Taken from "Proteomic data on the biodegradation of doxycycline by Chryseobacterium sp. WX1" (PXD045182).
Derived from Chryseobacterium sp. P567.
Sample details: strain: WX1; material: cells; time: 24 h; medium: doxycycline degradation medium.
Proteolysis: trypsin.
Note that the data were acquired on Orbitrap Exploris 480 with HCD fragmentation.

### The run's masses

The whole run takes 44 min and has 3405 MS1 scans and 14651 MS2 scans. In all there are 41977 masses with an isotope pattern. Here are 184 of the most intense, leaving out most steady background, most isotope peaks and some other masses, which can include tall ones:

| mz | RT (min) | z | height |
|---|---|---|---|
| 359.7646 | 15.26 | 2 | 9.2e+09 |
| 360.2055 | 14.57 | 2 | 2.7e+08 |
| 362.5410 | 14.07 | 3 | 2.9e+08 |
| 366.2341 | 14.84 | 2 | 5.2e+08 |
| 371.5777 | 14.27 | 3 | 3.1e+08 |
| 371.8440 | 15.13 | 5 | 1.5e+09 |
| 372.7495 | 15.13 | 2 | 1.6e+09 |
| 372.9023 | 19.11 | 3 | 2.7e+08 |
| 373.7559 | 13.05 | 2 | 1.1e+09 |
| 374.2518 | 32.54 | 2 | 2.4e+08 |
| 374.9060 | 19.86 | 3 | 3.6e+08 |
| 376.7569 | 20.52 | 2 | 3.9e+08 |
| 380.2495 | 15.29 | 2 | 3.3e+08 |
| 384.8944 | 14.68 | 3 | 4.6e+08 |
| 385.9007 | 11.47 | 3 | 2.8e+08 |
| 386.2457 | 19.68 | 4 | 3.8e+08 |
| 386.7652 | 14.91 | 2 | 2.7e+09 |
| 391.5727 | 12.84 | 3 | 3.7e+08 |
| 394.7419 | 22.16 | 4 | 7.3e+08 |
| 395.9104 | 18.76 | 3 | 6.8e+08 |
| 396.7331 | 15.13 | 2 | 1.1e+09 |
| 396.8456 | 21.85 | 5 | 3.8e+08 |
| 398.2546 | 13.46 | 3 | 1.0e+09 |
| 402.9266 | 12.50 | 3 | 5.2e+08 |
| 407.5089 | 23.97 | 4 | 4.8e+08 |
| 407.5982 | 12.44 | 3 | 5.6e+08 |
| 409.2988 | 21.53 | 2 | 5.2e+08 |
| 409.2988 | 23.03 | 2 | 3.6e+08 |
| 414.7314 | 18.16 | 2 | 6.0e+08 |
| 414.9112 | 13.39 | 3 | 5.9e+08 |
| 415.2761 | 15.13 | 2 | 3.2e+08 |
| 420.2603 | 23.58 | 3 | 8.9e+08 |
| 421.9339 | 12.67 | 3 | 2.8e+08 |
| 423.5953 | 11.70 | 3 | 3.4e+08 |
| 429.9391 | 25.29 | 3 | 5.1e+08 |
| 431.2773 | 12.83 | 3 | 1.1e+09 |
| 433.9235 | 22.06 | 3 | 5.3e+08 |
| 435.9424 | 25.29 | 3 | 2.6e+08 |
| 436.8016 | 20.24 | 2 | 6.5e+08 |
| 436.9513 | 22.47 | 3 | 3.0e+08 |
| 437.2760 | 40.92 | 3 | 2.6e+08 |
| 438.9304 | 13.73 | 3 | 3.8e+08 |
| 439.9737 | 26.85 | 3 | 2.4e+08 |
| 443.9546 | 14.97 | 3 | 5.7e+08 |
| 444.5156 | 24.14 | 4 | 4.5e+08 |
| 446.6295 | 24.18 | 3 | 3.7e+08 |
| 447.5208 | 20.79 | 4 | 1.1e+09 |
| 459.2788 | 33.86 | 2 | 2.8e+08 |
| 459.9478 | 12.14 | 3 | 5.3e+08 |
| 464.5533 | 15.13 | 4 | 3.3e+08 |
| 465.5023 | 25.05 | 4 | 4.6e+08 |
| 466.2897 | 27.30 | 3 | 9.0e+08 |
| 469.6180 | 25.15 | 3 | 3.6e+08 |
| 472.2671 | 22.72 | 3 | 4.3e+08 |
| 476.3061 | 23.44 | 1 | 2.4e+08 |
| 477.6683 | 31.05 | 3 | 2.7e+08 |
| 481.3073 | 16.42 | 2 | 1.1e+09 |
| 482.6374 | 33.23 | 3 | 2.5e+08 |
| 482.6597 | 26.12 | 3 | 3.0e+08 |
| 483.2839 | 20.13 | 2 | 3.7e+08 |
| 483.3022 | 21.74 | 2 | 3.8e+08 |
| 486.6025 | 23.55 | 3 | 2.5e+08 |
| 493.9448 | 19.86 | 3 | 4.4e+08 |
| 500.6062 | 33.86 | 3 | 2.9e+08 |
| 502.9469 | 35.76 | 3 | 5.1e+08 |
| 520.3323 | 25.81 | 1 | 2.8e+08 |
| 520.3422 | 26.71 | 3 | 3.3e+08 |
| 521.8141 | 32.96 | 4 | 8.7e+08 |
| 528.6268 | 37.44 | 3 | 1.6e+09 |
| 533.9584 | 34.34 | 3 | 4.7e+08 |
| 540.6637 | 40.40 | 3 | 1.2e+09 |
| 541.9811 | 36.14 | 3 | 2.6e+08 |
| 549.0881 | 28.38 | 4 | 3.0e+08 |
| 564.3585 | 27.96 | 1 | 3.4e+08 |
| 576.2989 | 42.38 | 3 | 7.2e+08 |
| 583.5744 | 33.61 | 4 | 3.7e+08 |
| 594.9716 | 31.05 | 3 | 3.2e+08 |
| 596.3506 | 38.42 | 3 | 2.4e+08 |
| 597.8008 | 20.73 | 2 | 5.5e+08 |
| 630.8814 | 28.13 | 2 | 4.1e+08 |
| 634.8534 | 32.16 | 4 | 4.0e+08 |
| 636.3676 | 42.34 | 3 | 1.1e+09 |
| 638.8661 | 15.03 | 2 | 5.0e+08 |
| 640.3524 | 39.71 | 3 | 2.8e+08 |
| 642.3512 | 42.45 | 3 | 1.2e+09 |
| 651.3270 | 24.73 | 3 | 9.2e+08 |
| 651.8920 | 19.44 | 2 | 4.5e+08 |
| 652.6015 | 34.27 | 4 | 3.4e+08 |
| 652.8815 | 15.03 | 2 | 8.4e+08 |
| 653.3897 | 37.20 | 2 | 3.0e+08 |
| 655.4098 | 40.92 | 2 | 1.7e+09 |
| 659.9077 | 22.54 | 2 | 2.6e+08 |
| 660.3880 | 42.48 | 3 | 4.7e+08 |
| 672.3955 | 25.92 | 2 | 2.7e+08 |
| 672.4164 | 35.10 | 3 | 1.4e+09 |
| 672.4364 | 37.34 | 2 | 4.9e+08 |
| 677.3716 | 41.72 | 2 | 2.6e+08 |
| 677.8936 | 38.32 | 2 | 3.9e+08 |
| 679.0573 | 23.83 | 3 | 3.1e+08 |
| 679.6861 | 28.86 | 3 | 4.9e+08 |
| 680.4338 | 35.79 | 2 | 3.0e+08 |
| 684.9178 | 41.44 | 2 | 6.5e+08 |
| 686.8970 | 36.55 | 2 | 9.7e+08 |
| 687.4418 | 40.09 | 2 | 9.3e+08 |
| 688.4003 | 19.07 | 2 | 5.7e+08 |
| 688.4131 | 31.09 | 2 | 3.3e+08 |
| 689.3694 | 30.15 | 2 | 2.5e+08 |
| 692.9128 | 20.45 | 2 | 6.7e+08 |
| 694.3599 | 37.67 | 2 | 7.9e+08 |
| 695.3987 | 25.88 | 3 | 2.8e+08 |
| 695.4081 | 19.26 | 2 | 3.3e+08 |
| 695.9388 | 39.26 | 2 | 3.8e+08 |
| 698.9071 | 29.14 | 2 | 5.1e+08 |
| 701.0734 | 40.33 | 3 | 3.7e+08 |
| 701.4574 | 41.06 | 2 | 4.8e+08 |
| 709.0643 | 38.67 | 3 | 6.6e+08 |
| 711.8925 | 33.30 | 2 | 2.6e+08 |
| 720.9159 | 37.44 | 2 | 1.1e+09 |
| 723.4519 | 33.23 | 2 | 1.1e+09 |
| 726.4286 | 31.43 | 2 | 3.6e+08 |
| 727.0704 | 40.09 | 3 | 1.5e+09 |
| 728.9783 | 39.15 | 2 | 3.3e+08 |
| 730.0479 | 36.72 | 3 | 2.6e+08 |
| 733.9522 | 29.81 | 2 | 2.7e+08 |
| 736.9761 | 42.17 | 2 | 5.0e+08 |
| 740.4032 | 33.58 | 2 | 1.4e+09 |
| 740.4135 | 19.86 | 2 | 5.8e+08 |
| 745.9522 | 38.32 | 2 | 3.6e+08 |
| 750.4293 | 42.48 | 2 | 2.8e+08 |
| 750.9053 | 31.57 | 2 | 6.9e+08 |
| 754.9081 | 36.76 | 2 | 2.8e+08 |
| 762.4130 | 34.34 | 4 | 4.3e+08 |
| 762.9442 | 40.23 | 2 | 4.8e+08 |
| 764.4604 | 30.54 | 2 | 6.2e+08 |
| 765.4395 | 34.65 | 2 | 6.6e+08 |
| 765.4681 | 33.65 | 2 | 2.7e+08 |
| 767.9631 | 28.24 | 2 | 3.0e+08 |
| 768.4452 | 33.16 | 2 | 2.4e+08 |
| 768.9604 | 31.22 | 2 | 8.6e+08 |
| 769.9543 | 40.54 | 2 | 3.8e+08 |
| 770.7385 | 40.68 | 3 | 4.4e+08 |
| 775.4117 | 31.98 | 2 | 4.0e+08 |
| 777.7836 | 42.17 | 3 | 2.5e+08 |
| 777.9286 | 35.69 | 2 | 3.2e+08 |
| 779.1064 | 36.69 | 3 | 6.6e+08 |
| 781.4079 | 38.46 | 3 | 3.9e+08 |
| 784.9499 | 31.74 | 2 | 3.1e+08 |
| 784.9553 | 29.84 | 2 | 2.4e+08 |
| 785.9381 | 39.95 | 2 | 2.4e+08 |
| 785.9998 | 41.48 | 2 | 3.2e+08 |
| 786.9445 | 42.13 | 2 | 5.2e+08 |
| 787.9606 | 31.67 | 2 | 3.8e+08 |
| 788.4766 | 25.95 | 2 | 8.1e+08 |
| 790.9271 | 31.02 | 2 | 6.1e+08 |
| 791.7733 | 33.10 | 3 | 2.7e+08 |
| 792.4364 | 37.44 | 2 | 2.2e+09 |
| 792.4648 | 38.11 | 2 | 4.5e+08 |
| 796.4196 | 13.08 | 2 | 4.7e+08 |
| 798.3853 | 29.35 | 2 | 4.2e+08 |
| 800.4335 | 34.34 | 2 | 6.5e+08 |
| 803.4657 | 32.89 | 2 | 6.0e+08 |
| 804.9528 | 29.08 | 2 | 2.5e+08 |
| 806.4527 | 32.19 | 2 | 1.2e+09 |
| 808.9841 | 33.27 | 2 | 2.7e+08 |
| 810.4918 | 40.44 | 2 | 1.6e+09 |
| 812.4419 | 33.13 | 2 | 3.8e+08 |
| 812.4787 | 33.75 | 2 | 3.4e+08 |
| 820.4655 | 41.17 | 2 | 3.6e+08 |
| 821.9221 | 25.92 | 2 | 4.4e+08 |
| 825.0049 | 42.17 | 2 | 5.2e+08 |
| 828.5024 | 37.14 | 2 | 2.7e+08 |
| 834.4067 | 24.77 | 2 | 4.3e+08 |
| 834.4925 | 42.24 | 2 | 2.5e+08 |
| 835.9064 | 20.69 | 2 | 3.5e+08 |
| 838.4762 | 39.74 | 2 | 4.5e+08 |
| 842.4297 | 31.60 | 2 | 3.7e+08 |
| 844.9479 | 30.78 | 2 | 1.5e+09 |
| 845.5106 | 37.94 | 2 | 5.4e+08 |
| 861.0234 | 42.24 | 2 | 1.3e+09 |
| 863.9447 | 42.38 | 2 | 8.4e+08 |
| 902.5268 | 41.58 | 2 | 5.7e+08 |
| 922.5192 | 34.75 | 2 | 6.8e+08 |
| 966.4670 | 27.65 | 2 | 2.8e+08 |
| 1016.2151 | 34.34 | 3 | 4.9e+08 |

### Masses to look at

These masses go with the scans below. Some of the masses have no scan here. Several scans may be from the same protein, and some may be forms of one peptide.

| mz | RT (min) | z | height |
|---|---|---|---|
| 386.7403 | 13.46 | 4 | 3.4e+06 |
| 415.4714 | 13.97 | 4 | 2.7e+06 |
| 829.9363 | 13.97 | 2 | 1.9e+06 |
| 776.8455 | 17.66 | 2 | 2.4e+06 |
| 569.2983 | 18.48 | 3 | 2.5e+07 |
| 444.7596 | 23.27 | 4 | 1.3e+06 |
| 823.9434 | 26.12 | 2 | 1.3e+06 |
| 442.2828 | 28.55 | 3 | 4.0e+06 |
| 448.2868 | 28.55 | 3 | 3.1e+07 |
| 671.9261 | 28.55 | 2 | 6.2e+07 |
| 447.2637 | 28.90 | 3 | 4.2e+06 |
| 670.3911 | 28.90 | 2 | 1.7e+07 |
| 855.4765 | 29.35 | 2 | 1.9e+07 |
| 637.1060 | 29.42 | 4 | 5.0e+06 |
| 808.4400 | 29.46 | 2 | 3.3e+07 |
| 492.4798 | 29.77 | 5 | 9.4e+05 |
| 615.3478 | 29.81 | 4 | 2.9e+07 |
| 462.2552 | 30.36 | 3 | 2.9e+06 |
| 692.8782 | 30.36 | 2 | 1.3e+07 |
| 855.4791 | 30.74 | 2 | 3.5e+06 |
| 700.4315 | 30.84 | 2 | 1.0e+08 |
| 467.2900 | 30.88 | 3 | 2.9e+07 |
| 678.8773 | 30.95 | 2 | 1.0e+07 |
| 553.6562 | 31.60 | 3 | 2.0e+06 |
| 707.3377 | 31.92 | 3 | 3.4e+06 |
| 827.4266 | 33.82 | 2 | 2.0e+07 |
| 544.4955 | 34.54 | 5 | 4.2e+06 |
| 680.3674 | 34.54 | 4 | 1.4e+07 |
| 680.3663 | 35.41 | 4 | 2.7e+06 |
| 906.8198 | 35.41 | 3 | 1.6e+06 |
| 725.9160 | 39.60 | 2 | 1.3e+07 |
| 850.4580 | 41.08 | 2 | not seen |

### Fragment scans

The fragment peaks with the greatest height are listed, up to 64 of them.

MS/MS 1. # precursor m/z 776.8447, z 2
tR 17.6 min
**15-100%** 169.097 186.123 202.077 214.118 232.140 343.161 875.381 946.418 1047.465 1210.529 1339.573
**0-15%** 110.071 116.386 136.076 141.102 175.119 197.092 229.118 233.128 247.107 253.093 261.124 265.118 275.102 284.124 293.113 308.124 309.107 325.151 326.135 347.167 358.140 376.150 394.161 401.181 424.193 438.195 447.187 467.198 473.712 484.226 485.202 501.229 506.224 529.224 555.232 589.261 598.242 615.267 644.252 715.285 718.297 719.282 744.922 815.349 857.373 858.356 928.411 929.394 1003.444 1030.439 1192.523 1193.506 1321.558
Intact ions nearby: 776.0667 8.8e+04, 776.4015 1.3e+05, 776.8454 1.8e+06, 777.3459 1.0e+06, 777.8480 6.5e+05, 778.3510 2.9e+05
Best match: NVEYTAPYMHDGR, 0.99
Fragment assignments:
m/z 110.071: immonium H
m/z 136.076: immonium Y
m/z 141.102: int(AP-CO)
m/z 169.097: int(AP)
m/z 175.119: y1
m/z 186.123: a2
m/z 197.092: b2-NH3
m/z 214.118: b2
m/z 229.118: int(VE)
m/z 232.140: y2
m/z 233.128: int(PY-CO)
m/z 247.107: int(YT-H2O)
m/z 253.093: int(HD)
m/z 261.124: int(PY)
m/z 265.118: int(YT)
m/z 275.102: int(EY-H2O)
m/z 293.113: int(EY)
m/z 325.151: b3-H2O
m/z 326.135: b3-NH3
m/z 343.161: b3
m/z 347.167: y3
m/z 376.150: int(EYT-H2O)
m/z 394.161: int(EYT)
m/z 438.195: y7 2+
m/z 467.198: y4-NH3
m/z 473.712: y8 2+
m/z 484.226: y4
m/z 506.224: b4
m/z 529.224: int(PYMH)
m/z 589.261: b5-H2O
m/z 598.242: y5-NH3
m/z 615.267: y5
m/z 644.252: int(PYMHD)
m/z 857.373: y7-H2O
m/z 858.356: y7-NH3
m/z 875.381: y7
m/z 928.411: y8-H2O
m/z 929.394: y8-NH3
m/z 946.418: y8
m/z 1030.439: y9-NH3
m/z 1047.465: y9
m/z 1192.523: y10-H2O
m/z 1193.506: y10-NH3
m/z 1210.529: y10
m/z 1321.558: b11
m/z 1339.573: y11

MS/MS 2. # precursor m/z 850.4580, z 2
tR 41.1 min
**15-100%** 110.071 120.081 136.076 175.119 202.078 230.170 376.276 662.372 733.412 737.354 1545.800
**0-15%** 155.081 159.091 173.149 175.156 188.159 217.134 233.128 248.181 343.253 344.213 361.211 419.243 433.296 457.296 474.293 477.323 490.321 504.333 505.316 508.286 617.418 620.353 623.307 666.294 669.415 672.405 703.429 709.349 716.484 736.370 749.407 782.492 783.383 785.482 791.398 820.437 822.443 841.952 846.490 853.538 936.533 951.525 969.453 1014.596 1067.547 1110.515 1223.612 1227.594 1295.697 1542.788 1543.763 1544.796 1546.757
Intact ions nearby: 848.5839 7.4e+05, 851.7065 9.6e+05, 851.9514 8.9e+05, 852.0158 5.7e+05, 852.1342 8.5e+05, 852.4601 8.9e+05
Best match: no peptide assigned

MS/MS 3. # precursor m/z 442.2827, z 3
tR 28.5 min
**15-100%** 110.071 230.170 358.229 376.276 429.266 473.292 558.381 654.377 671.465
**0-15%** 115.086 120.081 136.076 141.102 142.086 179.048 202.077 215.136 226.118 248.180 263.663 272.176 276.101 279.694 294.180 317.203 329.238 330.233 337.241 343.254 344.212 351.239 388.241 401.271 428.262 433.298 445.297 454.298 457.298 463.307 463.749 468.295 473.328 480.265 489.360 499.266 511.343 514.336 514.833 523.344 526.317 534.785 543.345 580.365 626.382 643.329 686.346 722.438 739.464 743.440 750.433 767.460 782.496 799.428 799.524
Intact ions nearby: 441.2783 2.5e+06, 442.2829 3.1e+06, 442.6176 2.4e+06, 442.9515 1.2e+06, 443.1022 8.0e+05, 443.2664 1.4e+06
Best match: [TMT6plex]-QAPQLLS[Dehydrated]K[TMT6plex], 0.75; or anything else, 0.25
Fragment assignments:
m/z 226.118: int(PQ)
m/z 230.170: whole tag
m/z 279.694: y3 2+
m/z 330.233: a1
m/z 358.229: b1
m/z 376.276: y1
m/z 401.271: a2
m/z 429.266: b2
m/z 445.297: y2
m/z 526.317: b3
m/z 558.381: y3
m/z 626.382: a4
m/z 654.377: b4
m/z 671.465: y4
m/z 739.464: a5
m/z 750.433: b5-NH3
m/z 767.460: b5
m/z 782.496: y5-NH3
m/z 799.524: y5

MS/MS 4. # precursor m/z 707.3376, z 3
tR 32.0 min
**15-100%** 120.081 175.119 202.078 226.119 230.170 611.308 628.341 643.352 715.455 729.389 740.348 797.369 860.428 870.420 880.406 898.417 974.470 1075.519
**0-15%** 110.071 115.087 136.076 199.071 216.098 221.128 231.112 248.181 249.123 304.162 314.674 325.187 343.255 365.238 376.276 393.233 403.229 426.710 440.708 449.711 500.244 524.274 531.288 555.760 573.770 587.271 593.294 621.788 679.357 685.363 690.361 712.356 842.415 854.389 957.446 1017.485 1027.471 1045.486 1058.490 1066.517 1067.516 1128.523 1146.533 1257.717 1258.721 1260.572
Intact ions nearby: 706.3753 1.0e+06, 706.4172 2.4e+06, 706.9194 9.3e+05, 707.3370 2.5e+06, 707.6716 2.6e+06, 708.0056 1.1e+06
Best match: [TMT6plex]-YMSEGTFTNMTPQVER, 0.99
Fragment assignments:
m/z 120.081: immonium F
m/z 136.076: immonium Y
m/z 175.119: y1
m/z 216.098: int(TN)
m/z 221.128: int(TF-CO)
m/z 226.119: int(PQ)
m/z 230.170: whole tag
m/z 231.112: int(TF-H2O)
m/z 249.123: int(TF)
m/z 304.162: y2
m/z 314.674: y5 2+
m/z 325.187: int(PQV)
m/z 365.238: a1
m/z 393.233: b1
m/z 403.229: y3
m/z 524.274: b2
m/z 531.288: y4
m/z 593.294: b3-H2O
m/z 611.308: b3
m/z 628.341: y5
m/z 712.356: y6-NH3
m/z 729.389: y6
m/z 740.348: b4
m/z 797.369: b5
m/z 842.415: y7-H2O
m/z 860.428: y7
m/z 870.420: a6
m/z 880.406: b6-H2O
m/z 898.417: b6
m/z 957.446: y8-NH3
m/z 974.470: y8
m/z 1017.485: a7
m/z 1027.471: b7-H2O
m/z 1045.486: b7
m/z 1058.490: y9-NH3
m/z 1075.519: y9
m/z 1128.523: b8-H2O
m/z 1146.533: b8
m/z 1260.572: b9

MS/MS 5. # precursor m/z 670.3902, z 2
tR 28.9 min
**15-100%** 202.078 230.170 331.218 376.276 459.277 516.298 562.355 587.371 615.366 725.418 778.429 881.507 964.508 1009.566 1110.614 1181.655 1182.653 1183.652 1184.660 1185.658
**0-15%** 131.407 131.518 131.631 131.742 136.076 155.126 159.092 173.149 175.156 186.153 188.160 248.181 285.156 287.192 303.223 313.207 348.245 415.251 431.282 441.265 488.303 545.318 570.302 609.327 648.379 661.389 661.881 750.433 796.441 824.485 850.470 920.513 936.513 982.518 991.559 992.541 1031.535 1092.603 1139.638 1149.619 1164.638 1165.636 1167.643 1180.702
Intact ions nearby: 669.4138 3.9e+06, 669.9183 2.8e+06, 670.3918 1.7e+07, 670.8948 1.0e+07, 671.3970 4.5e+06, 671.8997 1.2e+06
Best match: [TMT6plex]-TQGVYWK[TMT6plex], 0.99
Fragment assignments:
m/z 136.076: immonium Y
m/z 159.092: immonium W
m/z 230.170: whole tag
m/z 285.156: int(QGV)
m/z 303.223: a1
m/z 331.218: b1
m/z 376.276: y1
m/z 431.282: a2
m/z 459.277: b2
m/z 488.303: a3
m/z 516.298: b3
m/z 562.355: y2
m/z 587.371: a4
m/z 615.366: b4
m/z 661.389: prec-H2O 2+
m/z 661.881: prec-NH3 2+
m/z 725.418: y3
m/z 750.433: a5
m/z 778.429: b5
m/z 824.485: y4
m/z 881.507: y5
m/z 936.513: a6
m/z 964.508: b6
m/z 992.541: y6-NH3
m/z 1009.566: y6

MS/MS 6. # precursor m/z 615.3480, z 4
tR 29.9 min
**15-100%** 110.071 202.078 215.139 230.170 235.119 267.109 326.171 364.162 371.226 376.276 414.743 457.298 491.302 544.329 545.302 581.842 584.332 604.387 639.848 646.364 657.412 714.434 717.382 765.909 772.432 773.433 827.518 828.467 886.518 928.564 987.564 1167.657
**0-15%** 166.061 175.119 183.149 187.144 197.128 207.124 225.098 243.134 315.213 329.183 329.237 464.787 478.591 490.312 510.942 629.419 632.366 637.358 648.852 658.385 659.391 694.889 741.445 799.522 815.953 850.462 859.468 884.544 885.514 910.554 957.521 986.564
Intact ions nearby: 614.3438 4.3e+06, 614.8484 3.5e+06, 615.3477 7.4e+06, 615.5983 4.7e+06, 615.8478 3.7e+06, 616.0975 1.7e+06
Best match: [TMT6plex]-VQSIGLTPHEPLESHIDK[TMT6plex], 0.99
Fragment assignments:
m/z 110.071: immonium H
m/z 187.144: int(LT-CO)
m/z 197.128: int(LT-H2O)
m/z 207.124: int(PH-CO)
m/z 215.139: int(LT)
m/z 225.098: int(SH)
m/z 230.170: whole tag
m/z 235.119: int(PH)
m/z 243.134: int(LE)
m/z 267.109: int(HE)
m/z 329.183: int(QSI)
m/z 329.237: b1
m/z 364.162: int(PHE)
m/z 371.226: y4 2+
m/z 376.276: y1
m/z 414.743: y5 2+
m/z 457.298: b2
m/z 478.591: y10 3+
m/z 491.302: y2
m/z 510.942: y11 3+
m/z 544.329: b3
m/z 581.842: b9 2+
m/z 584.332: y8 2+
m/z 604.387: y3
m/z 629.419: a4
m/z 637.358: b10-H2O 2+
m/z 639.848: y9-H2O 2+
m/z 646.364: b10 2+
m/z 648.852: y9 2+
m/z 657.412: b4
m/z 694.889: b11 2+
m/z 714.434: b5
m/z 717.382: y10 2+
m/z 741.445: y4
m/z 765.909: y11 2+
m/z 799.522: a6
m/z 815.953: b13 2+
m/z 827.518: b6
m/z 850.462: b14-H2O 2+
m/z 859.468: b14 2+
m/z 910.554: b7-H2O
m/z 928.564: b7
m/z 957.521: y6
m/z 1167.657: y8

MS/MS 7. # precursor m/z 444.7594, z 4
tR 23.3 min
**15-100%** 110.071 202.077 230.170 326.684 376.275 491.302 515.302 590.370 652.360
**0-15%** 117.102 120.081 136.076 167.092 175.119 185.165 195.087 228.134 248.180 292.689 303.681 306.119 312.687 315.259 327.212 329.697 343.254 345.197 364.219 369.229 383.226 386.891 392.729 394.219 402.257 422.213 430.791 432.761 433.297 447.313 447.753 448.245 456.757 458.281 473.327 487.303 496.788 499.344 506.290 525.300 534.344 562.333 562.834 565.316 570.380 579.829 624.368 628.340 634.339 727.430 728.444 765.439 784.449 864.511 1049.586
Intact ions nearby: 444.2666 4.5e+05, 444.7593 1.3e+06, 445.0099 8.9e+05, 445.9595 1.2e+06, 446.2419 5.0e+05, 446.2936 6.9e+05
Best match: [TMT6plex]-LDGHIVQGHVDK[TMT6plex], 0.99
Fragment assignments:
m/z 110.071: immonium H
m/z 167.092: int(GH-CO)
m/z 195.087: int(GH)
m/z 228.134: int(VQ)
m/z 230.170: whole tag
m/z 315.259: a1
m/z 326.684: b4 2+
m/z 343.254: b1
m/z 364.219: y4 2+
m/z 376.275: y1
m/z 383.226: b5 2+
m/z 392.729: y5 2+
m/z 422.213: int(VQGH)
m/z 432.761: b6 2+
m/z 447.753: y6-H2O 2+
m/z 448.245: y6-NH3 2+
m/z 456.757: y6 2+
m/z 458.281: b2
m/z 487.303: a3
m/z 491.302: y2
m/z 496.788: b7 2+
m/z 506.290: y7 2+
m/z 515.302: b3
m/z 525.300: b8 2+
m/z 562.834: y8 2+
m/z 590.370: y3
m/z 624.368: a4
m/z 652.360: b4
m/z 727.430: y4
m/z 765.439: b5
m/z 784.449: y5
m/z 864.511: b6
m/z 1049.586: b8

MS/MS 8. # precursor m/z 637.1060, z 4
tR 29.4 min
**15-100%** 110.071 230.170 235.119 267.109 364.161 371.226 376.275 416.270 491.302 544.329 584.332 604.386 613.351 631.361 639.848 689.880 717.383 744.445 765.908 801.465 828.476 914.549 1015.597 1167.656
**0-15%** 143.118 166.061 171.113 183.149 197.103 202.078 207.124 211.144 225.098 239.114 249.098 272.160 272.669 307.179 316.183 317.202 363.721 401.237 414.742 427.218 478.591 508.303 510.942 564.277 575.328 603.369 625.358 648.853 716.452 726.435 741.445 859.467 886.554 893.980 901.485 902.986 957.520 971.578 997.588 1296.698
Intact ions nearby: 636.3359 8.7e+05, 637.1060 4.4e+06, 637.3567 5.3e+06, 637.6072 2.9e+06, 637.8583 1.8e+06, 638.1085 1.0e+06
Against scan 6, this peptide measures about 87.03 Da heavier. Recurring here: scan 6's y6, y8, y8 2+, y9 2+, y10 2+, y10 3+, y11 2+ and y11 3+. Shifted by that mass: that scan's b1 to 416.270 (b2 here), b2 to 544.329 (b3 here), b3 to 631.361 (b4 here), b4 to 744.445 (b5 here), b5 to 801.465 (b6 here).
Best match: [TMT6plex]-SVQSIGLTPHEPLESHIDK[TMT6plex], 0.99
Fragment assignments:
m/z 110.071: immonium H
m/z 143.118: int(IG-CO)
m/z 171.113: int(IG)
m/z 183.149: int(PL-CO)
m/z 197.103: int(SH-CO)
m/z 207.124: int(PH-CO)
m/z 211.144: int(PL)
m/z 225.098: int(SH)
m/z 230.170: whole tag
m/z 235.119: int(PH)
m/z 239.114: int(HE-CO)
m/z 249.098: int(HE-H2O)
m/z 267.109: int(HE)
m/z 272.160: int(GLT)
m/z 317.202: b1
m/z 364.161: int(PHE)
m/z 371.226: y4 2+
m/z 376.275: y1
m/z 414.742: y5 2+
m/z 416.270: b2
m/z 427.218: int(PLES)
m/z 478.591: y10 3+
m/z 491.302: y2
m/z 510.942: y11 3+
m/z 544.329: b3
m/z 564.277: int(PLESH)
m/z 575.328: y8-H2O 2+
m/z 584.332: y8 2+
m/z 603.369: a4
m/z 604.386: y3
m/z 613.351: b4-H2O
m/z 625.358: b10 2+
m/z 631.361: b4
m/z 639.848: y9-H2O 2+
m/z 648.853: y9 2+
m/z 689.880: b11 2+
m/z 716.452: a5
m/z 717.383: y10 2+
m/z 726.435: b5-H2O
m/z 741.445: y4
m/z 744.445: b5
m/z 765.908: y11 2+
m/z 801.465: b6
m/z 828.476: y5
m/z 859.467: b14 2+
m/z 886.554: a7
m/z 893.980: b15-H2O 2+
m/z 901.485: y14 2+
m/z 902.986: b15 2+
m/z 914.549: b7
m/z 957.520: y6
m/z 997.588: b8-H2O
m/z 1015.597: b8
m/z 1167.656: y8
m/z 1296.698: y9

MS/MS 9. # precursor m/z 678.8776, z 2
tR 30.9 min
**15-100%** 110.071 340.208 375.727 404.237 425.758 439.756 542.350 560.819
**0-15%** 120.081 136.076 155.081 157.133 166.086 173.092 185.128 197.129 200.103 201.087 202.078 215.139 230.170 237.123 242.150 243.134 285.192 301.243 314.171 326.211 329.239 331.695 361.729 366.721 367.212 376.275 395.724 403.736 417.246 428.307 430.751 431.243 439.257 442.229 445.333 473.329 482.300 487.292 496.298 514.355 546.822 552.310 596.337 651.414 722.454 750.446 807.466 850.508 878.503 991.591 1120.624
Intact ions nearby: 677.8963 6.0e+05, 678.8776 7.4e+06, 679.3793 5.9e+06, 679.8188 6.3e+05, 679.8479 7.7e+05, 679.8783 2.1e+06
Best match: [TMT6plex]-VVNHAGALEAF, 0.99
Fragment assignments:
m/z 110.071: immonium H
m/z 120.081: immonium F
m/z 157.133: int(AL-CO)
m/z 166.086: y1
m/z 173.092: int(EA-CO)
m/z 185.128: int(AL)
m/z 200.103: int(AGA)
m/z 201.087: int(EA)
m/z 215.139: int(LE-CO)
m/z 230.170: whole tag
m/z 237.123: y2
m/z 242.150: int(GAL)
m/z 243.134: int(LE)
m/z 301.243: a1
m/z 314.171: int(ALE)
m/z 329.239: b1
m/z 366.721: b5-H2O 2+
m/z 367.212: b5-NH3 2+
m/z 375.727: b5 2+
m/z 395.724: b6-NH3 2+
m/z 404.237: b6 2+
m/z 428.307: b2
m/z 430.751: b7-H2O 2+
m/z 431.243: b7-NH3 2+
m/z 439.756: b7 2+
m/z 487.292: b8-H2O 2+
m/z 496.298: b8 2+
m/z 514.355: a3
m/z 542.350: b3
m/z 552.310: b9-NH3 2+
m/z 560.819: b9 2+
m/z 596.337: b10 2+
m/z 722.454: a5
m/z 750.446: b5
m/z 807.466: b6
m/z 850.508: a7
m/z 878.503: b7
m/z 991.591: b8
m/z 1120.624: b9

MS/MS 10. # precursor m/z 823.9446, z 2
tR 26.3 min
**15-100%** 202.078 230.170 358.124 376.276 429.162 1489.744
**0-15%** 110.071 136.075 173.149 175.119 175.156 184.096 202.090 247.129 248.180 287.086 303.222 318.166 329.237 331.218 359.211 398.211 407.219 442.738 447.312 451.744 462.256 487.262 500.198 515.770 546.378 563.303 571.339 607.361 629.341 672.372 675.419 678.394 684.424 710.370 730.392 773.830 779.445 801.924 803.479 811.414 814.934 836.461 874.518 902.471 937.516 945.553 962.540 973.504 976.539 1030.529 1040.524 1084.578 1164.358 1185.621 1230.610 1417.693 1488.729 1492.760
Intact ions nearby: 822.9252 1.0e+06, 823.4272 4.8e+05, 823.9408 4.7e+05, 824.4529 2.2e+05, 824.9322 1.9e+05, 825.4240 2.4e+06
Best match: [TMT6plex]-TMTFTGTAGSSK[TMT6plex], 0.99
Fragment assignments:
m/z 230.170: whole tag
m/z 303.222: a1
m/z 331.218: b1
m/z 376.276: y1
m/z 462.256: b2
m/z 563.303: b3
m/z 607.361: y4
m/z 678.394: y5
m/z 710.370: b4
m/z 779.445: y6
m/z 811.414: b5
m/z 814.934: prec-H2O 2+
m/z 836.461: y7
m/z 937.516: y8
m/z 1040.524: b8
m/z 1084.578: y9
m/z 1185.621: y10

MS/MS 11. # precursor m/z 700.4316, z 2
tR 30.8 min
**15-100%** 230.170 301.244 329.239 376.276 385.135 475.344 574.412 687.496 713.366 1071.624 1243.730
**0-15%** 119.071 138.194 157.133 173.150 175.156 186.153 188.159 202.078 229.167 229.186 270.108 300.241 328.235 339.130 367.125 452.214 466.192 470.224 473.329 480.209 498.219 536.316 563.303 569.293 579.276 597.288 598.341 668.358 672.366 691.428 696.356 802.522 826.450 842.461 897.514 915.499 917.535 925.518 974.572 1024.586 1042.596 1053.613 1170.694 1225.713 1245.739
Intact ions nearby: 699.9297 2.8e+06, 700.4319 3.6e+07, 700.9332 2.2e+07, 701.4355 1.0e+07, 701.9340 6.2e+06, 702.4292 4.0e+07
Best match: [TMT6plex]-VPGDDIVVK[TMT6plex], 0.99
Fragment assignments:
m/z 230.170: whole tag
m/z 270.108: int(PGD)
m/z 301.244: a1
m/z 329.239: b1
m/z 376.276: y1
m/z 385.135: int(PGDD)
m/z 475.344: y2
m/z 498.219: int(PGDDI)
m/z 536.316: y8 2+
m/z 574.412: y3
m/z 597.288: int(PGDDIV)
m/z 598.341: b4
m/z 687.496: y4
m/z 691.428: prec-H2O 2+
m/z 713.366: b5
m/z 802.522: y5
m/z 826.450: b6
m/z 925.518: b7
m/z 974.572: y7
m/z 1024.586: b8
m/z 1053.613: y8-H2O
m/z 1071.624: y8

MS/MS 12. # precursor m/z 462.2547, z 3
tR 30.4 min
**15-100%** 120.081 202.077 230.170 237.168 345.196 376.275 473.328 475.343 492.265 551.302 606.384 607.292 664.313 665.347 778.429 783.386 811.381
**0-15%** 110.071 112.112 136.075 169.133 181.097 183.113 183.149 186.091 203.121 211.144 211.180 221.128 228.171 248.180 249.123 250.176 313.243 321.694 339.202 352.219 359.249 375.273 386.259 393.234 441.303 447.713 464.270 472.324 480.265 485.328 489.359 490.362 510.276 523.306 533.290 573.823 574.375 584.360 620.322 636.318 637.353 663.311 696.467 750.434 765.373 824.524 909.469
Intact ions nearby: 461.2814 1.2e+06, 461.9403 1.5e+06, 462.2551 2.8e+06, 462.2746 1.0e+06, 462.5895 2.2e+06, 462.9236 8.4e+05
Best match: [TMT6plex]-DFN[Deamidated]GFTPK[TMT6plex], 0.99
Fragment assignments:
m/z 120.081: immonium F
m/z 221.128: int(FT-CO)
m/z 230.170: whole tag
m/z 237.168: y2 2+
m/z 249.123: int(FT)
m/z 345.196: b1
m/z 352.219: y4-H2O 2+
m/z 359.249: y1-NH3
m/z 376.275: y1
m/z 464.270: a2
m/z 473.328: y2
m/z 492.265: b2
m/z 574.375: y3
m/z 607.292: b3
m/z 636.318: a4
m/z 664.313: b4
m/z 783.386: a5
m/z 811.381: b5

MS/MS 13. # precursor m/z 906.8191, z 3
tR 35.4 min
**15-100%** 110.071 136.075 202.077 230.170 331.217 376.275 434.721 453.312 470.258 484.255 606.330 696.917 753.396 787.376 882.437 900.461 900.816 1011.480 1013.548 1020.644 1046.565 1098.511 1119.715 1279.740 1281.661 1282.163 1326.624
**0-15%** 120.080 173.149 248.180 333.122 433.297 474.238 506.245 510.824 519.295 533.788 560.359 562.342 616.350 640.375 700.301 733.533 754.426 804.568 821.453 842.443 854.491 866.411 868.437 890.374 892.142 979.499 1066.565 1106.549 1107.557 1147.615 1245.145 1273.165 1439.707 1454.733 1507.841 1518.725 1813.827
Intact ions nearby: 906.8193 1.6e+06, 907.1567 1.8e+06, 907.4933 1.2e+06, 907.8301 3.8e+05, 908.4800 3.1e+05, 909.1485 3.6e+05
Best match: [TMT6plex]-TSTSFEESLDLC[Carbamidomethyl]VDTAK[TMT6plex]K[TMT6plex], 0.99
Fragment assignments:
m/z 120.080: immonium F
m/z 230.170: whole tag
m/z 331.217: b1
m/z 376.275: y1
m/z 453.312: y4 2+
m/z 510.824: y5 2+
m/z 519.295: b3
m/z 560.359: y6 2+
m/z 606.330: b4
m/z 640.375: y7 2+
m/z 696.917: y8 2+
m/z 733.533: y2
m/z 753.396: b5
m/z 754.426: y9 2+
m/z 804.568: y3
m/z 854.491: y11 2+
m/z 882.437: b6
m/z 900.816: prec-H2O 3+
m/z 1011.480: b7
m/z 1020.644: y5
m/z 1098.511: b8
m/z 1119.715: y6
m/z 1279.740: y7
m/z 1326.624: b10
m/z 1439.707: b11
m/z 1507.841: y9
m/z 1813.827: b14

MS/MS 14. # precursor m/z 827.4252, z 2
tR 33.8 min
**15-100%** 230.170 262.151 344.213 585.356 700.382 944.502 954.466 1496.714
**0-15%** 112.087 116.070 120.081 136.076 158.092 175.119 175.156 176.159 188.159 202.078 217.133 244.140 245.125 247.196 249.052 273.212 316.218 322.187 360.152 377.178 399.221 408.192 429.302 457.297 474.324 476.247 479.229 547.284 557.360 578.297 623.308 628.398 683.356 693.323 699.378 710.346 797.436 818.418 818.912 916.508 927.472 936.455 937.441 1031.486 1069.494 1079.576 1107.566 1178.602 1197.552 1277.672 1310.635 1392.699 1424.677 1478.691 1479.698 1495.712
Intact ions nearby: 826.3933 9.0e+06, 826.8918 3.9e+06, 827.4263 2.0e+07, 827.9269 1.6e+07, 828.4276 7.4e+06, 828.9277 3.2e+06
Best match: [TMT6plex]-NLQDPFYAVDSR, 0.99
Fragment assignments:
m/z 112.087: immonium R-NH3
m/z 120.081: immonium F
m/z 136.076: immonium Y
m/z 158.092: y1-NH3
m/z 175.119: y1
m/z 230.170: whole tag
m/z 244.140: y2-H2O
m/z 245.125: y2-NH3
m/z 262.151: y2
m/z 316.218: a1
m/z 344.213: b1
m/z 360.152: y3-NH3
m/z 377.178: y3
m/z 408.192: int(PFY)
m/z 429.302: a2
m/z 457.297: b2
m/z 476.247: y4
m/z 479.229: int(PFYA)
m/z 547.284: y5
m/z 557.360: a3
m/z 578.297: int(PFYAV)
m/z 585.356: b3
m/z 683.356: b4-NH3
m/z 693.323: y6-NH3
m/z 700.382: b4
m/z 710.346: y6
m/z 797.436: b5
m/z 818.418: prec-H2O 2+
m/z 818.912: prec-NH3 2+
m/z 916.508: a6
m/z 927.472: b6-NH3
m/z 936.455: y8-H2O
m/z 937.441: y8-NH3
m/z 944.502: b6
m/z 954.466: y8
m/z 1069.494: y9
m/z 1079.576: a7
m/z 1107.566: b7
m/z 1178.602: b8
m/z 1197.552: y10
m/z 1277.672: b9
m/z 1310.635: y11
m/z 1392.699: b10

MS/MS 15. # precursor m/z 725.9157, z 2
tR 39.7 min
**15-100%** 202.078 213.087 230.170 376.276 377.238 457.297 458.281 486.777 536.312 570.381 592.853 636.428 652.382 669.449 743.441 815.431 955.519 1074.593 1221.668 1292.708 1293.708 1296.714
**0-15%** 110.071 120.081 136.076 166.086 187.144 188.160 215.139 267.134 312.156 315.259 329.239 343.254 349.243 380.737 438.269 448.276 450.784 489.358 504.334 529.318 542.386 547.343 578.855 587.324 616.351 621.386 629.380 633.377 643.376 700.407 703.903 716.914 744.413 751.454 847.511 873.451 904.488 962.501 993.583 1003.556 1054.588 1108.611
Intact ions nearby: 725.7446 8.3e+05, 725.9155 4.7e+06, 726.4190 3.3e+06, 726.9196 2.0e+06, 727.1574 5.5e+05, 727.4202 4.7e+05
Best match: [TMT6plex]-FAVGRPDVLTF, 0.99
Fragment assignments:
m/z 120.081: immonium F
m/z 166.086: y1
m/z 230.170: whole tag
m/z 267.134: y2
m/z 312.156: int(PDV)
m/z 349.243: a1
m/z 377.238: b1
m/z 380.737: b5 2+
m/z 448.276: b2
m/z 486.777: b7 2+
m/z 536.312: b8 2+
m/z 547.343: b3
m/z 592.853: b9 2+
m/z 643.376: b10 2+
m/z 716.914: prec-H2O 2+
m/z 743.441: b5-NH3
m/z 904.488: y8
m/z 955.519: b7-NH3
m/z 1003.556: y9
m/z 1054.588: b8-NH3
m/z 1074.593: y10

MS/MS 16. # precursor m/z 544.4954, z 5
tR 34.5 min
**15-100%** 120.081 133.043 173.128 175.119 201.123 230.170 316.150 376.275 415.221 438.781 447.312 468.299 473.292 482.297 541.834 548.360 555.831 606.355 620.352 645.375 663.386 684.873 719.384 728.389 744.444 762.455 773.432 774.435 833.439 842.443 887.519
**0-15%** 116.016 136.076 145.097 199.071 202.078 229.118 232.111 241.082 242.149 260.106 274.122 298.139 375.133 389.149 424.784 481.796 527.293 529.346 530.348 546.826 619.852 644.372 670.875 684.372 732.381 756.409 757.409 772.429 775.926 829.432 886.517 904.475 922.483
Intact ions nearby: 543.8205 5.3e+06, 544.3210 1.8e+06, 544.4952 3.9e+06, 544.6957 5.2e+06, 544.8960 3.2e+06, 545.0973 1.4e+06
Best match: [TMT6plex]-K[TMT6plex]TSTSFEESLDLC[Carbamidomethyl]VDTAK[TMT6plex], 0.99
Fragment assignments:
m/z 120.081: immonium F
m/z 133.043: immonium C(cam)
m/z 173.128: int(SL-CO)
m/z 201.123: int(SL)
m/z 229.118: int(LD)
m/z 230.170: whole tag
m/z 232.111: int(C[Carbamidomethyl]V-CO)
m/z 260.106: int(C[Carbamidomethyl]V)
m/z 274.122: int(LC[Carbamidomethyl])
m/z 298.139: int(SLD-H2O)
m/z 316.150: int(SLD)
m/z 375.133: int(C[Carbamidomethyl]VD)
m/z 376.275: y1
m/z 389.149: int(DLC[Carbamidomethyl])
m/z 438.781: b4 2+
m/z 447.312: y2
m/z 473.292: b5-H2O 2+
m/z 482.297: b5 2+
m/z 530.348: y3-H2O
m/z 546.826: b6-H2O 2+
m/z 548.360: y3
m/z 555.831: b6 2+
m/z 620.352: b7 2+
m/z 645.375: y4-H2O
m/z 663.386: y4
m/z 684.873: b8 2+
m/z 719.384: b9-H2O 2+
m/z 728.389: b9 2+
m/z 744.444: y5-H2O
m/z 762.455: y5
m/z 775.926: b10-H2O 2+
m/z 833.439: b11-H2O 2+
m/z 842.443: b11 2+
m/z 904.475: y6-H2O
m/z 922.483: y6

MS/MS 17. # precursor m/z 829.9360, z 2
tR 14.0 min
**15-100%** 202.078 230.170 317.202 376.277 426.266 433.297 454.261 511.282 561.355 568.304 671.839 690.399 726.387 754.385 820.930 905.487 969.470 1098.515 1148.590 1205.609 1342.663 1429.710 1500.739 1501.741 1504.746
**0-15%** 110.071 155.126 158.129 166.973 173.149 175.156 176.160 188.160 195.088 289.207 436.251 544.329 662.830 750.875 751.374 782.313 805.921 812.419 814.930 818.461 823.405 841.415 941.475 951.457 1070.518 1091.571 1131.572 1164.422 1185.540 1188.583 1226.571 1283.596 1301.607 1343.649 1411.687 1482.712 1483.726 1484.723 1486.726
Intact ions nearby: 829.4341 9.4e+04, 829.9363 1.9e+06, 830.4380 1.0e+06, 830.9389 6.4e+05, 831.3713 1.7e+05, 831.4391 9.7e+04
Best match: [TMT6plex]-SHGGWSQEQGK[TMT6plex], 0.99
Fragment assignments:
m/z 110.071: immonium H
m/z 195.088: int(HG)
m/z 230.170: whole tag
m/z 289.207: a1
m/z 317.202: b1
m/z 376.277: y1
m/z 426.266: a2
m/z 433.297: y2
m/z 436.251: b2-H2O
m/z 454.261: b2
m/z 511.282: b3
m/z 544.329: y3-NH3
m/z 561.355: y3
m/z 568.304: b4
m/z 662.830: y10-H2O 2+
m/z 671.839: y10 2+
m/z 690.399: y4
m/z 726.387: a5
m/z 754.385: b5
m/z 818.461: y5
m/z 820.930: prec-H2O 2+
m/z 823.405: b6-H2O
m/z 841.415: b6
m/z 905.487: y6
m/z 941.475: a7
m/z 951.457: b7-H2O
m/z 969.470: b7
m/z 1070.518: a8
m/z 1091.571: y7
m/z 1098.515: b8
m/z 1131.572: y8-NH3
m/z 1148.590: y8
m/z 1188.583: y9-NH3
m/z 1205.609: y9
m/z 1226.571: b9
m/z 1283.596: b10
m/z 1342.663: y10

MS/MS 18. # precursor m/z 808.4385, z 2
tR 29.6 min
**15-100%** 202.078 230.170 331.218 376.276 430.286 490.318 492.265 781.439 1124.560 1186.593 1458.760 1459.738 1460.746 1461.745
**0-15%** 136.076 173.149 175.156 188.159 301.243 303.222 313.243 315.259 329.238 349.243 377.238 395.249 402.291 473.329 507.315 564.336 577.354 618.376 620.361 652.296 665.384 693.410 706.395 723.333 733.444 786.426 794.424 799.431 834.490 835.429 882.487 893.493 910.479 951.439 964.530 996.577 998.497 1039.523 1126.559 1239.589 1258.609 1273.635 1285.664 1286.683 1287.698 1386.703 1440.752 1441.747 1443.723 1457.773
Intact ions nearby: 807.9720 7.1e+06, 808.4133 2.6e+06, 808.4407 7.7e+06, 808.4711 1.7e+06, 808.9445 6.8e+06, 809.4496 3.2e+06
Best match: [TMT6plex]-TVFEEYQNK[TMT6plex], 0.99
Fragment assignments:
m/z 136.076: immonium Y
m/z 230.170: whole tag
m/z 303.222: a1
m/z 331.218: b1
m/z 376.276: y1
m/z 402.291: a2
m/z 430.286: b2
m/z 490.318: y2
m/z 577.354: b3
m/z 618.376: y3
m/z 706.395: b4
m/z 781.439: y4
m/z 799.431: prec-H2O 2+
m/z 910.479: y5
m/z 998.497: b6
m/z 1039.523: y6
m/z 1126.559: b7
m/z 1186.593: y7
m/z 1285.664: y8

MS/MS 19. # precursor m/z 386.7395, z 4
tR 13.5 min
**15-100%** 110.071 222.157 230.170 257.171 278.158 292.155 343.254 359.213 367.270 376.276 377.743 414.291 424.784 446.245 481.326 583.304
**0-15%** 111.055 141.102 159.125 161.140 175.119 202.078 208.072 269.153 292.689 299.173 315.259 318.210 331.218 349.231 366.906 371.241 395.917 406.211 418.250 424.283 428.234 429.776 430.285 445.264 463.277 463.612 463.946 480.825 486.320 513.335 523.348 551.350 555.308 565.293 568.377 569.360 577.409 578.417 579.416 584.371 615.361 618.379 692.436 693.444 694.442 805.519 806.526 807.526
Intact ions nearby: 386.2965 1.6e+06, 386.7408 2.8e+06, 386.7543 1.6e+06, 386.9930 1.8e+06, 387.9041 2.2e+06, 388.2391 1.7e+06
Best match: [TMT6plex]-ESHIDK[TMT6plex]K[TMT6plex], 0.99
Fragment assignments:
m/z 110.071: immonium H
m/z 230.170: whole tag
m/z 292.155: b3 2+
m/z 331.218: a1
m/z 359.213: b1
m/z 366.906: y5 3+
m/z 367.270: y2 2+
m/z 376.276: y1
m/z 395.917: y6 3+
m/z 406.211: b5 2+
m/z 418.250: a2
m/z 424.784: y3 2+
m/z 428.234: b2-H2O
m/z 446.245: b2
m/z 481.326: y4 2+
m/z 555.308: a3
m/z 565.293: b3-H2O
m/z 583.304: b3
m/z 584.371: y6-H2O 2+

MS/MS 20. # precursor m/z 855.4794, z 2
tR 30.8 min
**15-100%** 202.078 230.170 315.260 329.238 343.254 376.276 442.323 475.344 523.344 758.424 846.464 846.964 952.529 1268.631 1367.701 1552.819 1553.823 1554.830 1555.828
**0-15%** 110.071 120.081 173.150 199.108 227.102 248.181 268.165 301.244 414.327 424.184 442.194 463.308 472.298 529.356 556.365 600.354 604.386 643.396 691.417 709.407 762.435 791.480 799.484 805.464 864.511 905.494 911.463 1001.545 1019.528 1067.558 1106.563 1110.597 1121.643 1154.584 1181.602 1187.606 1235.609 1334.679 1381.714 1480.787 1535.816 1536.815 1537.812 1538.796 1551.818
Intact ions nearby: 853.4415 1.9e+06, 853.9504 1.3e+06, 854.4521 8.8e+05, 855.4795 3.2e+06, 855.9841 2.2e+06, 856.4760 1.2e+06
Best match: [TMT6plex]-IEGTTN[Deamidated]ANGVFK[TMT6plex], 0.35; or anything else, 0.65
Fragment assignments:
m/z 120.081: immonium F
m/z 230.170: whole tag
m/z 315.260: a1
m/z 343.254: b1
m/z 376.276: y1
m/z 472.298: b2
m/z 523.344: y2
m/z 846.464: prec-H2O 2+
m/z 846.964: prec-NH3 2+
m/z 864.511: y6
m/z 1187.606: b10
m/z 1334.679: b11
m/z 1367.701: y11

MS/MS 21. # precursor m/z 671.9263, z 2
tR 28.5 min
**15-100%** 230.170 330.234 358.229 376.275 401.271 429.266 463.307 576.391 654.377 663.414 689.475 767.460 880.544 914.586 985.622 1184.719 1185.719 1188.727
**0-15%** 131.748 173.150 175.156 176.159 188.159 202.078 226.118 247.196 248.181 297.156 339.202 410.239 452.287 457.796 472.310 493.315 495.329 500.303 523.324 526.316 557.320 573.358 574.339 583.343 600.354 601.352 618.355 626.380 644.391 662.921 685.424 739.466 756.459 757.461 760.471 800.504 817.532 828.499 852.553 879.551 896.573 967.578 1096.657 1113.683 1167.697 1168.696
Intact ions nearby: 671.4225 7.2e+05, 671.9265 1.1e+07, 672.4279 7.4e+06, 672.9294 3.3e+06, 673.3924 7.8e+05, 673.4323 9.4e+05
Best match: [TMT6plex]-QAPQLLSK[TMT6plex], 0.99
Fragment assignments:
m/z 226.118: int(PQ)
m/z 230.170: whole tag
m/z 297.156: int(APQ)
m/z 330.234: a1
m/z 339.202: int(PQL)
m/z 358.229: b1
m/z 376.275: y1
m/z 401.271: a2
m/z 410.239: int(APQL)
m/z 429.266: b2
m/z 452.287: int(PQLL)
m/z 457.796: y6 2+
m/z 463.307: y2
m/z 493.315: y7 2+
m/z 526.316: b3
m/z 576.391: y3
m/z 626.380: a4
m/z 654.377: b4
m/z 662.921: prec-H2O 2+
m/z 663.414: prec-NH3 2+
m/z 689.475: y4
m/z 739.466: a5
m/z 767.460: b5
m/z 800.504: y5-NH3
m/z 817.532: y5
m/z 852.553: a6
m/z 880.544: b6
m/z 896.573: y6-H2O
m/z 914.586: y6
m/z 967.578: b7
m/z 985.622: y7

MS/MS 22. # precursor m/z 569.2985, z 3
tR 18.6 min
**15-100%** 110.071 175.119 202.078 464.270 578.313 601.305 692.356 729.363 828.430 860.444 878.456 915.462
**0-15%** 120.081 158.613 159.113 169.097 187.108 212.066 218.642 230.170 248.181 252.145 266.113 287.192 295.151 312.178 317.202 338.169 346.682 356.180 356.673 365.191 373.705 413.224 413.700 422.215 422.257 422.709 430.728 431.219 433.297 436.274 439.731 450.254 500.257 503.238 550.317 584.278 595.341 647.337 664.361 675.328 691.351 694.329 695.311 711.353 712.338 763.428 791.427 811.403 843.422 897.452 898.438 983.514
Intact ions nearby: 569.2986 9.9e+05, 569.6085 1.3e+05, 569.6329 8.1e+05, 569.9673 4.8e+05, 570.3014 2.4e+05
Best match: [TMT6plex]-SFNNVSVQTSTHR, 0.99
Fragment assignments:
m/z 110.071: immonium H
m/z 120.081: immonium F
m/z 159.113: int(VS-CO)
m/z 169.097: int(VS-H2O)
m/z 175.119: y1
m/z 187.108: int(VS)
m/z 230.170: whole tag
m/z 295.151: y2-NH3
m/z 312.178: y2
m/z 317.202: b1
m/z 356.180: y6-H2O 2+
m/z 356.673: y6-NH3 2+
m/z 413.224: y3
m/z 436.274: a2
m/z 464.270: b2
m/z 500.257: y4
m/z 550.317: a3
m/z 578.313: b3
m/z 584.278: y5-NH3
m/z 601.305: y5
m/z 664.361: a4
m/z 675.328: b4-NH3
m/z 692.356: b4
m/z 711.353: y6-H2O
m/z 712.338: y6-NH3
m/z 729.363: y6
m/z 763.428: a5
m/z 791.427: b5
m/z 811.403: y7-NH3
m/z 828.430: y7
m/z 860.444: b6-H2O
m/z 878.456: b6
m/z 897.452: y8-H2O
m/z 898.438: y8-NH3
m/z 915.462: y8

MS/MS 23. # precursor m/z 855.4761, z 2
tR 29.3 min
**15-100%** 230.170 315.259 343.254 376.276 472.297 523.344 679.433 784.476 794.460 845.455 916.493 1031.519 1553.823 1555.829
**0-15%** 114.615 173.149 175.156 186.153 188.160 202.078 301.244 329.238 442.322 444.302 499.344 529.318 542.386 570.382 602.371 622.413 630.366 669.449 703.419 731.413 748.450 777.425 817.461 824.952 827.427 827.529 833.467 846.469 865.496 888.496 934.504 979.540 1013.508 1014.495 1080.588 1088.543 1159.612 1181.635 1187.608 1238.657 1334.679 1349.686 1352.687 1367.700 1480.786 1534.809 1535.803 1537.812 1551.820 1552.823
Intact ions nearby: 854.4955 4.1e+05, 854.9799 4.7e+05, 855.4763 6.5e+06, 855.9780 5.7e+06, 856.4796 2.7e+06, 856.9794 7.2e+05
Best match: [TMT6plex]-IEGTTNAN[Deamidated]GVFK[TMT6plex], 0.99
Fragment assignments:
m/z 230.170: whole tag
m/z 315.259: a1
m/z 343.254: b1
m/z 376.276: y1
m/z 444.302: a2
m/z 472.297: b2
m/z 523.344: y2
m/z 529.318: b3
m/z 602.371: a4
m/z 622.413: y3
m/z 630.366: b4
m/z 679.433: y4
m/z 703.419: a5
m/z 731.413: b5
m/z 794.460: y5
m/z 817.461: a6
m/z 845.455: b6
m/z 846.469: prec-H2O 2+
m/z 865.496: y6
m/z 888.496: a7
m/z 916.493: b7
m/z 979.540: y7
m/z 1013.508: b8-H2O
m/z 1014.495: b8-NH3
m/z 1031.519: b8
m/z 1080.588: y8
m/z 1088.543: b9
m/z 1159.612: a10
m/z 1181.635: y9
m/z 1187.608: b10
m/z 1238.657: y10
m/z 1334.679: b11
m/z 1349.686: y11-H2O
m/z 1367.700: y11

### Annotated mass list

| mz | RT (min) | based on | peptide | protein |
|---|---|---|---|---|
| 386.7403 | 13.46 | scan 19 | [TMT6plex]-ESHIDK[TMT6plex]K[TMT6plex] | Ribosome-associated translation inhibitor RaiA (A0A411DI38) |
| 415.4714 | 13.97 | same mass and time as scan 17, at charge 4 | [TMT6plex]-SHGGWSQEQGK[TMT6plex] | CocE/NonD family hydrolase (A0A411DJI7) |
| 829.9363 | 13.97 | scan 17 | [TMT6plex]-SHGGWSQEQGK[TMT6plex] | CocE/NonD family hydrolase (A0A411DJI7) |
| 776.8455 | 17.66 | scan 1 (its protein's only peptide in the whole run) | NVEYTAPYMHDGR | C-type cytochrome (A0A411DNM5) (rests on one peptide) |
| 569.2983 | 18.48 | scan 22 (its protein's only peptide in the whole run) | [TMT6plex]-SFNNVSVQTSTHR | Uncharacterized protein (A0A411DP17) (rests on one peptide) |
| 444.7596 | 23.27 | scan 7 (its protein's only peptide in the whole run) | [TMT6plex]-LDGHIVQGHVDK[TMT6plex] | Riboflavin synthase (A0A411DHX6) (rests on one peptide) |
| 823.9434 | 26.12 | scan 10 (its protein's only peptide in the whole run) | [TMT6plex]-TMTFTGTAGSSK[TMT6plex] | MBL fold metallo-hydrolase (A0A411DPS0) (rests on one peptide) |
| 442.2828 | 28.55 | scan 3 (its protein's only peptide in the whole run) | [TMT6plex]-QAPQLLS[Dehydrated]K[TMT6plex] (uncertain) | Alpha/beta hydrolase-fold protein (A0AAJ1VK25), if the peptide is right (rests on one peptide) |
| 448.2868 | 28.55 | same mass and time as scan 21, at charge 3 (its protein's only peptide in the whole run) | [TMT6plex]-QAPQLLSK[TMT6plex] | Alpha/beta hydrolase-fold protein (A0AAJ1VK25) (rests on one peptide) |
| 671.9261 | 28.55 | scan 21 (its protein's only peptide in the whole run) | [TMT6plex]-QAPQLLSK[TMT6plex] | Alpha/beta hydrolase-fold protein (A0AAJ1VK25) (rests on one peptide) |
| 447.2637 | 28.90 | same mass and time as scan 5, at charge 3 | [TMT6plex]-TQGVYWK[TMT6plex] | Alpha-2-macroglobulin domain-containing protein (A0A411DIF3) |
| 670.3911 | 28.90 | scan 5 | [TMT6plex]-TQGVYWK[TMT6plex] | Alpha-2-macroglobulin domain-containing protein (A0A411DIF3) |
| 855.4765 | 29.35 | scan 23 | [TMT6plex]-IEGTTNAN[Deamidated]GVFK[TMT6plex] | Alpha-2-macroglobulin domain-containing protein (A0A411DIF3) |
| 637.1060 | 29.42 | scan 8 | [TMT6plex]-SVQSIGLTPHEPLESHIDK[TMT6plex] | Ribosome-associated translation inhibitor RaiA (A0A411DI38) |
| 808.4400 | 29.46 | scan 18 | [TMT6plex]-TVFEEYQNK[TMT6plex] | Alpha-2-macroglobulin domain-containing protein (A0A411DIF3) |
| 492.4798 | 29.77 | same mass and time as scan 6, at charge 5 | [TMT6plex]-VQSIGLTPHEPLESHIDK[TMT6plex] | Ribosome-associated translation inhibitor RaiA (A0A411DI38) |
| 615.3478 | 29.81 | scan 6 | [TMT6plex]-VQSIGLTPHEPLESHIDK[TMT6plex] | Ribosome-associated translation inhibitor RaiA (A0A411DI38) |
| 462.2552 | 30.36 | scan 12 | [TMT6plex]-DFN[Deamidated]GFTPK[TMT6plex] | CocE/NonD family hydrolase (A0A411DJI7) |
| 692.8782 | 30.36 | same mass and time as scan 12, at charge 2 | [TMT6plex]-DFN[Deamidated]GFTPK[TMT6plex] | CocE/NonD family hydrolase (A0A411DJI7) |
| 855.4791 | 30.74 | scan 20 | [TMT6plex]-IEGTTN[Deamidated]ANGVFK[TMT6plex] (only a guess) | Alpha-2-macroglobulin domain-containing protein (A0A411DIF3), if the peptide is right |
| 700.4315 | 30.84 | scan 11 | [TMT6plex]-VPGDDIVVK[TMT6plex] | Ribosome-associated translation inhibitor RaiA (A0A411DI38) |
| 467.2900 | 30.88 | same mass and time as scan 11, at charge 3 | [TMT6plex]-VPGDDIVVK[TMT6plex] | Ribosome-associated translation inhibitor RaiA (A0A411DI38) |
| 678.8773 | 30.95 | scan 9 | [TMT6plex]-VVNHAGALEAF | Alpha-2-macroglobulin domain-containing protein (A0A411DIF3) |
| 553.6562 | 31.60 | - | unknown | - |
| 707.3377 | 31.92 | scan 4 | [TMT6plex]-YMSEGTFTNMTPQVER | CocE/NonD family hydrolase (A0A411DJI7) |
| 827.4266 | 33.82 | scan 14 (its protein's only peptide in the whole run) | [TMT6plex]-NLQDPFYAVDSR | GMP synthase (A0AAD0YYE0) (rests on one peptide) |
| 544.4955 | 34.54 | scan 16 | [TMT6plex]-K[TMT6plex]TSTSFEESLDLC[Carbamidomethyl]VDTAK[TMT6plex] | a variant or close relative of Ribosome-associated translation inhibitor RaiA (A0A411DI38) |
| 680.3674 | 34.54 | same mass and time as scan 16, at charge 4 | [TMT6plex]-K[TMT6plex]TSTSFEESLDLC[Carbamidomethyl]VDTAK[TMT6plex] | a variant or close relative of Ribosome-associated translation inhibitor RaiA (A0A411DI38) |
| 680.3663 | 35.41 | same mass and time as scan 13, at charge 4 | [TMT6plex]-TSTSFEESLDLC[Carbamidomethyl]VDTAK[TMT6plex]K[TMT6plex] | a variant or close relative of Ribosome-associated translation inhibitor RaiA (A0A411DI38) |
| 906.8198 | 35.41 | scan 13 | [TMT6plex]-TSTSFEESLDLC[Carbamidomethyl]VDTAK[TMT6plex]K[TMT6plex] | a variant or close relative of Ribosome-associated translation inhibitor RaiA (A0A411DI38) |
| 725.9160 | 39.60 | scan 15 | [TMT6plex]-FAVGRPDVLTF | CocE/NonD family hydrolase (A0A411DJI7) |
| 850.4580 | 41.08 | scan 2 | unknown | - |

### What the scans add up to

- Scans 4, 12, 15 and 17: 4 peptides of CocE/NonD family hydrolase (EU348_04825, A0A411DJI7, Chryseobacterium indologenes). These scans cover residues 108-123, 327-337, 439-446 and 455-465 of its 619 residues.
- Scans 5, 9, 18 and 23: 4 peptides of Alpha-2-macroglobulin domain-containing protein (EU348_02905, A0A411DIF3, Chryseobacterium indologenes). These scans cover residues 491-502, 1467-1475, 1688-1694 and 1707-1717 of its 1977 residues. Scan 20 may belong here too.
- Scans 6, 8, 11, 13, 16 and 19: 6 peptides of Ribosome-associated translation inhibitor RaiA (EU348_02205, A0A411DI38, Chryseobacterium indologenes) or of its close relatives.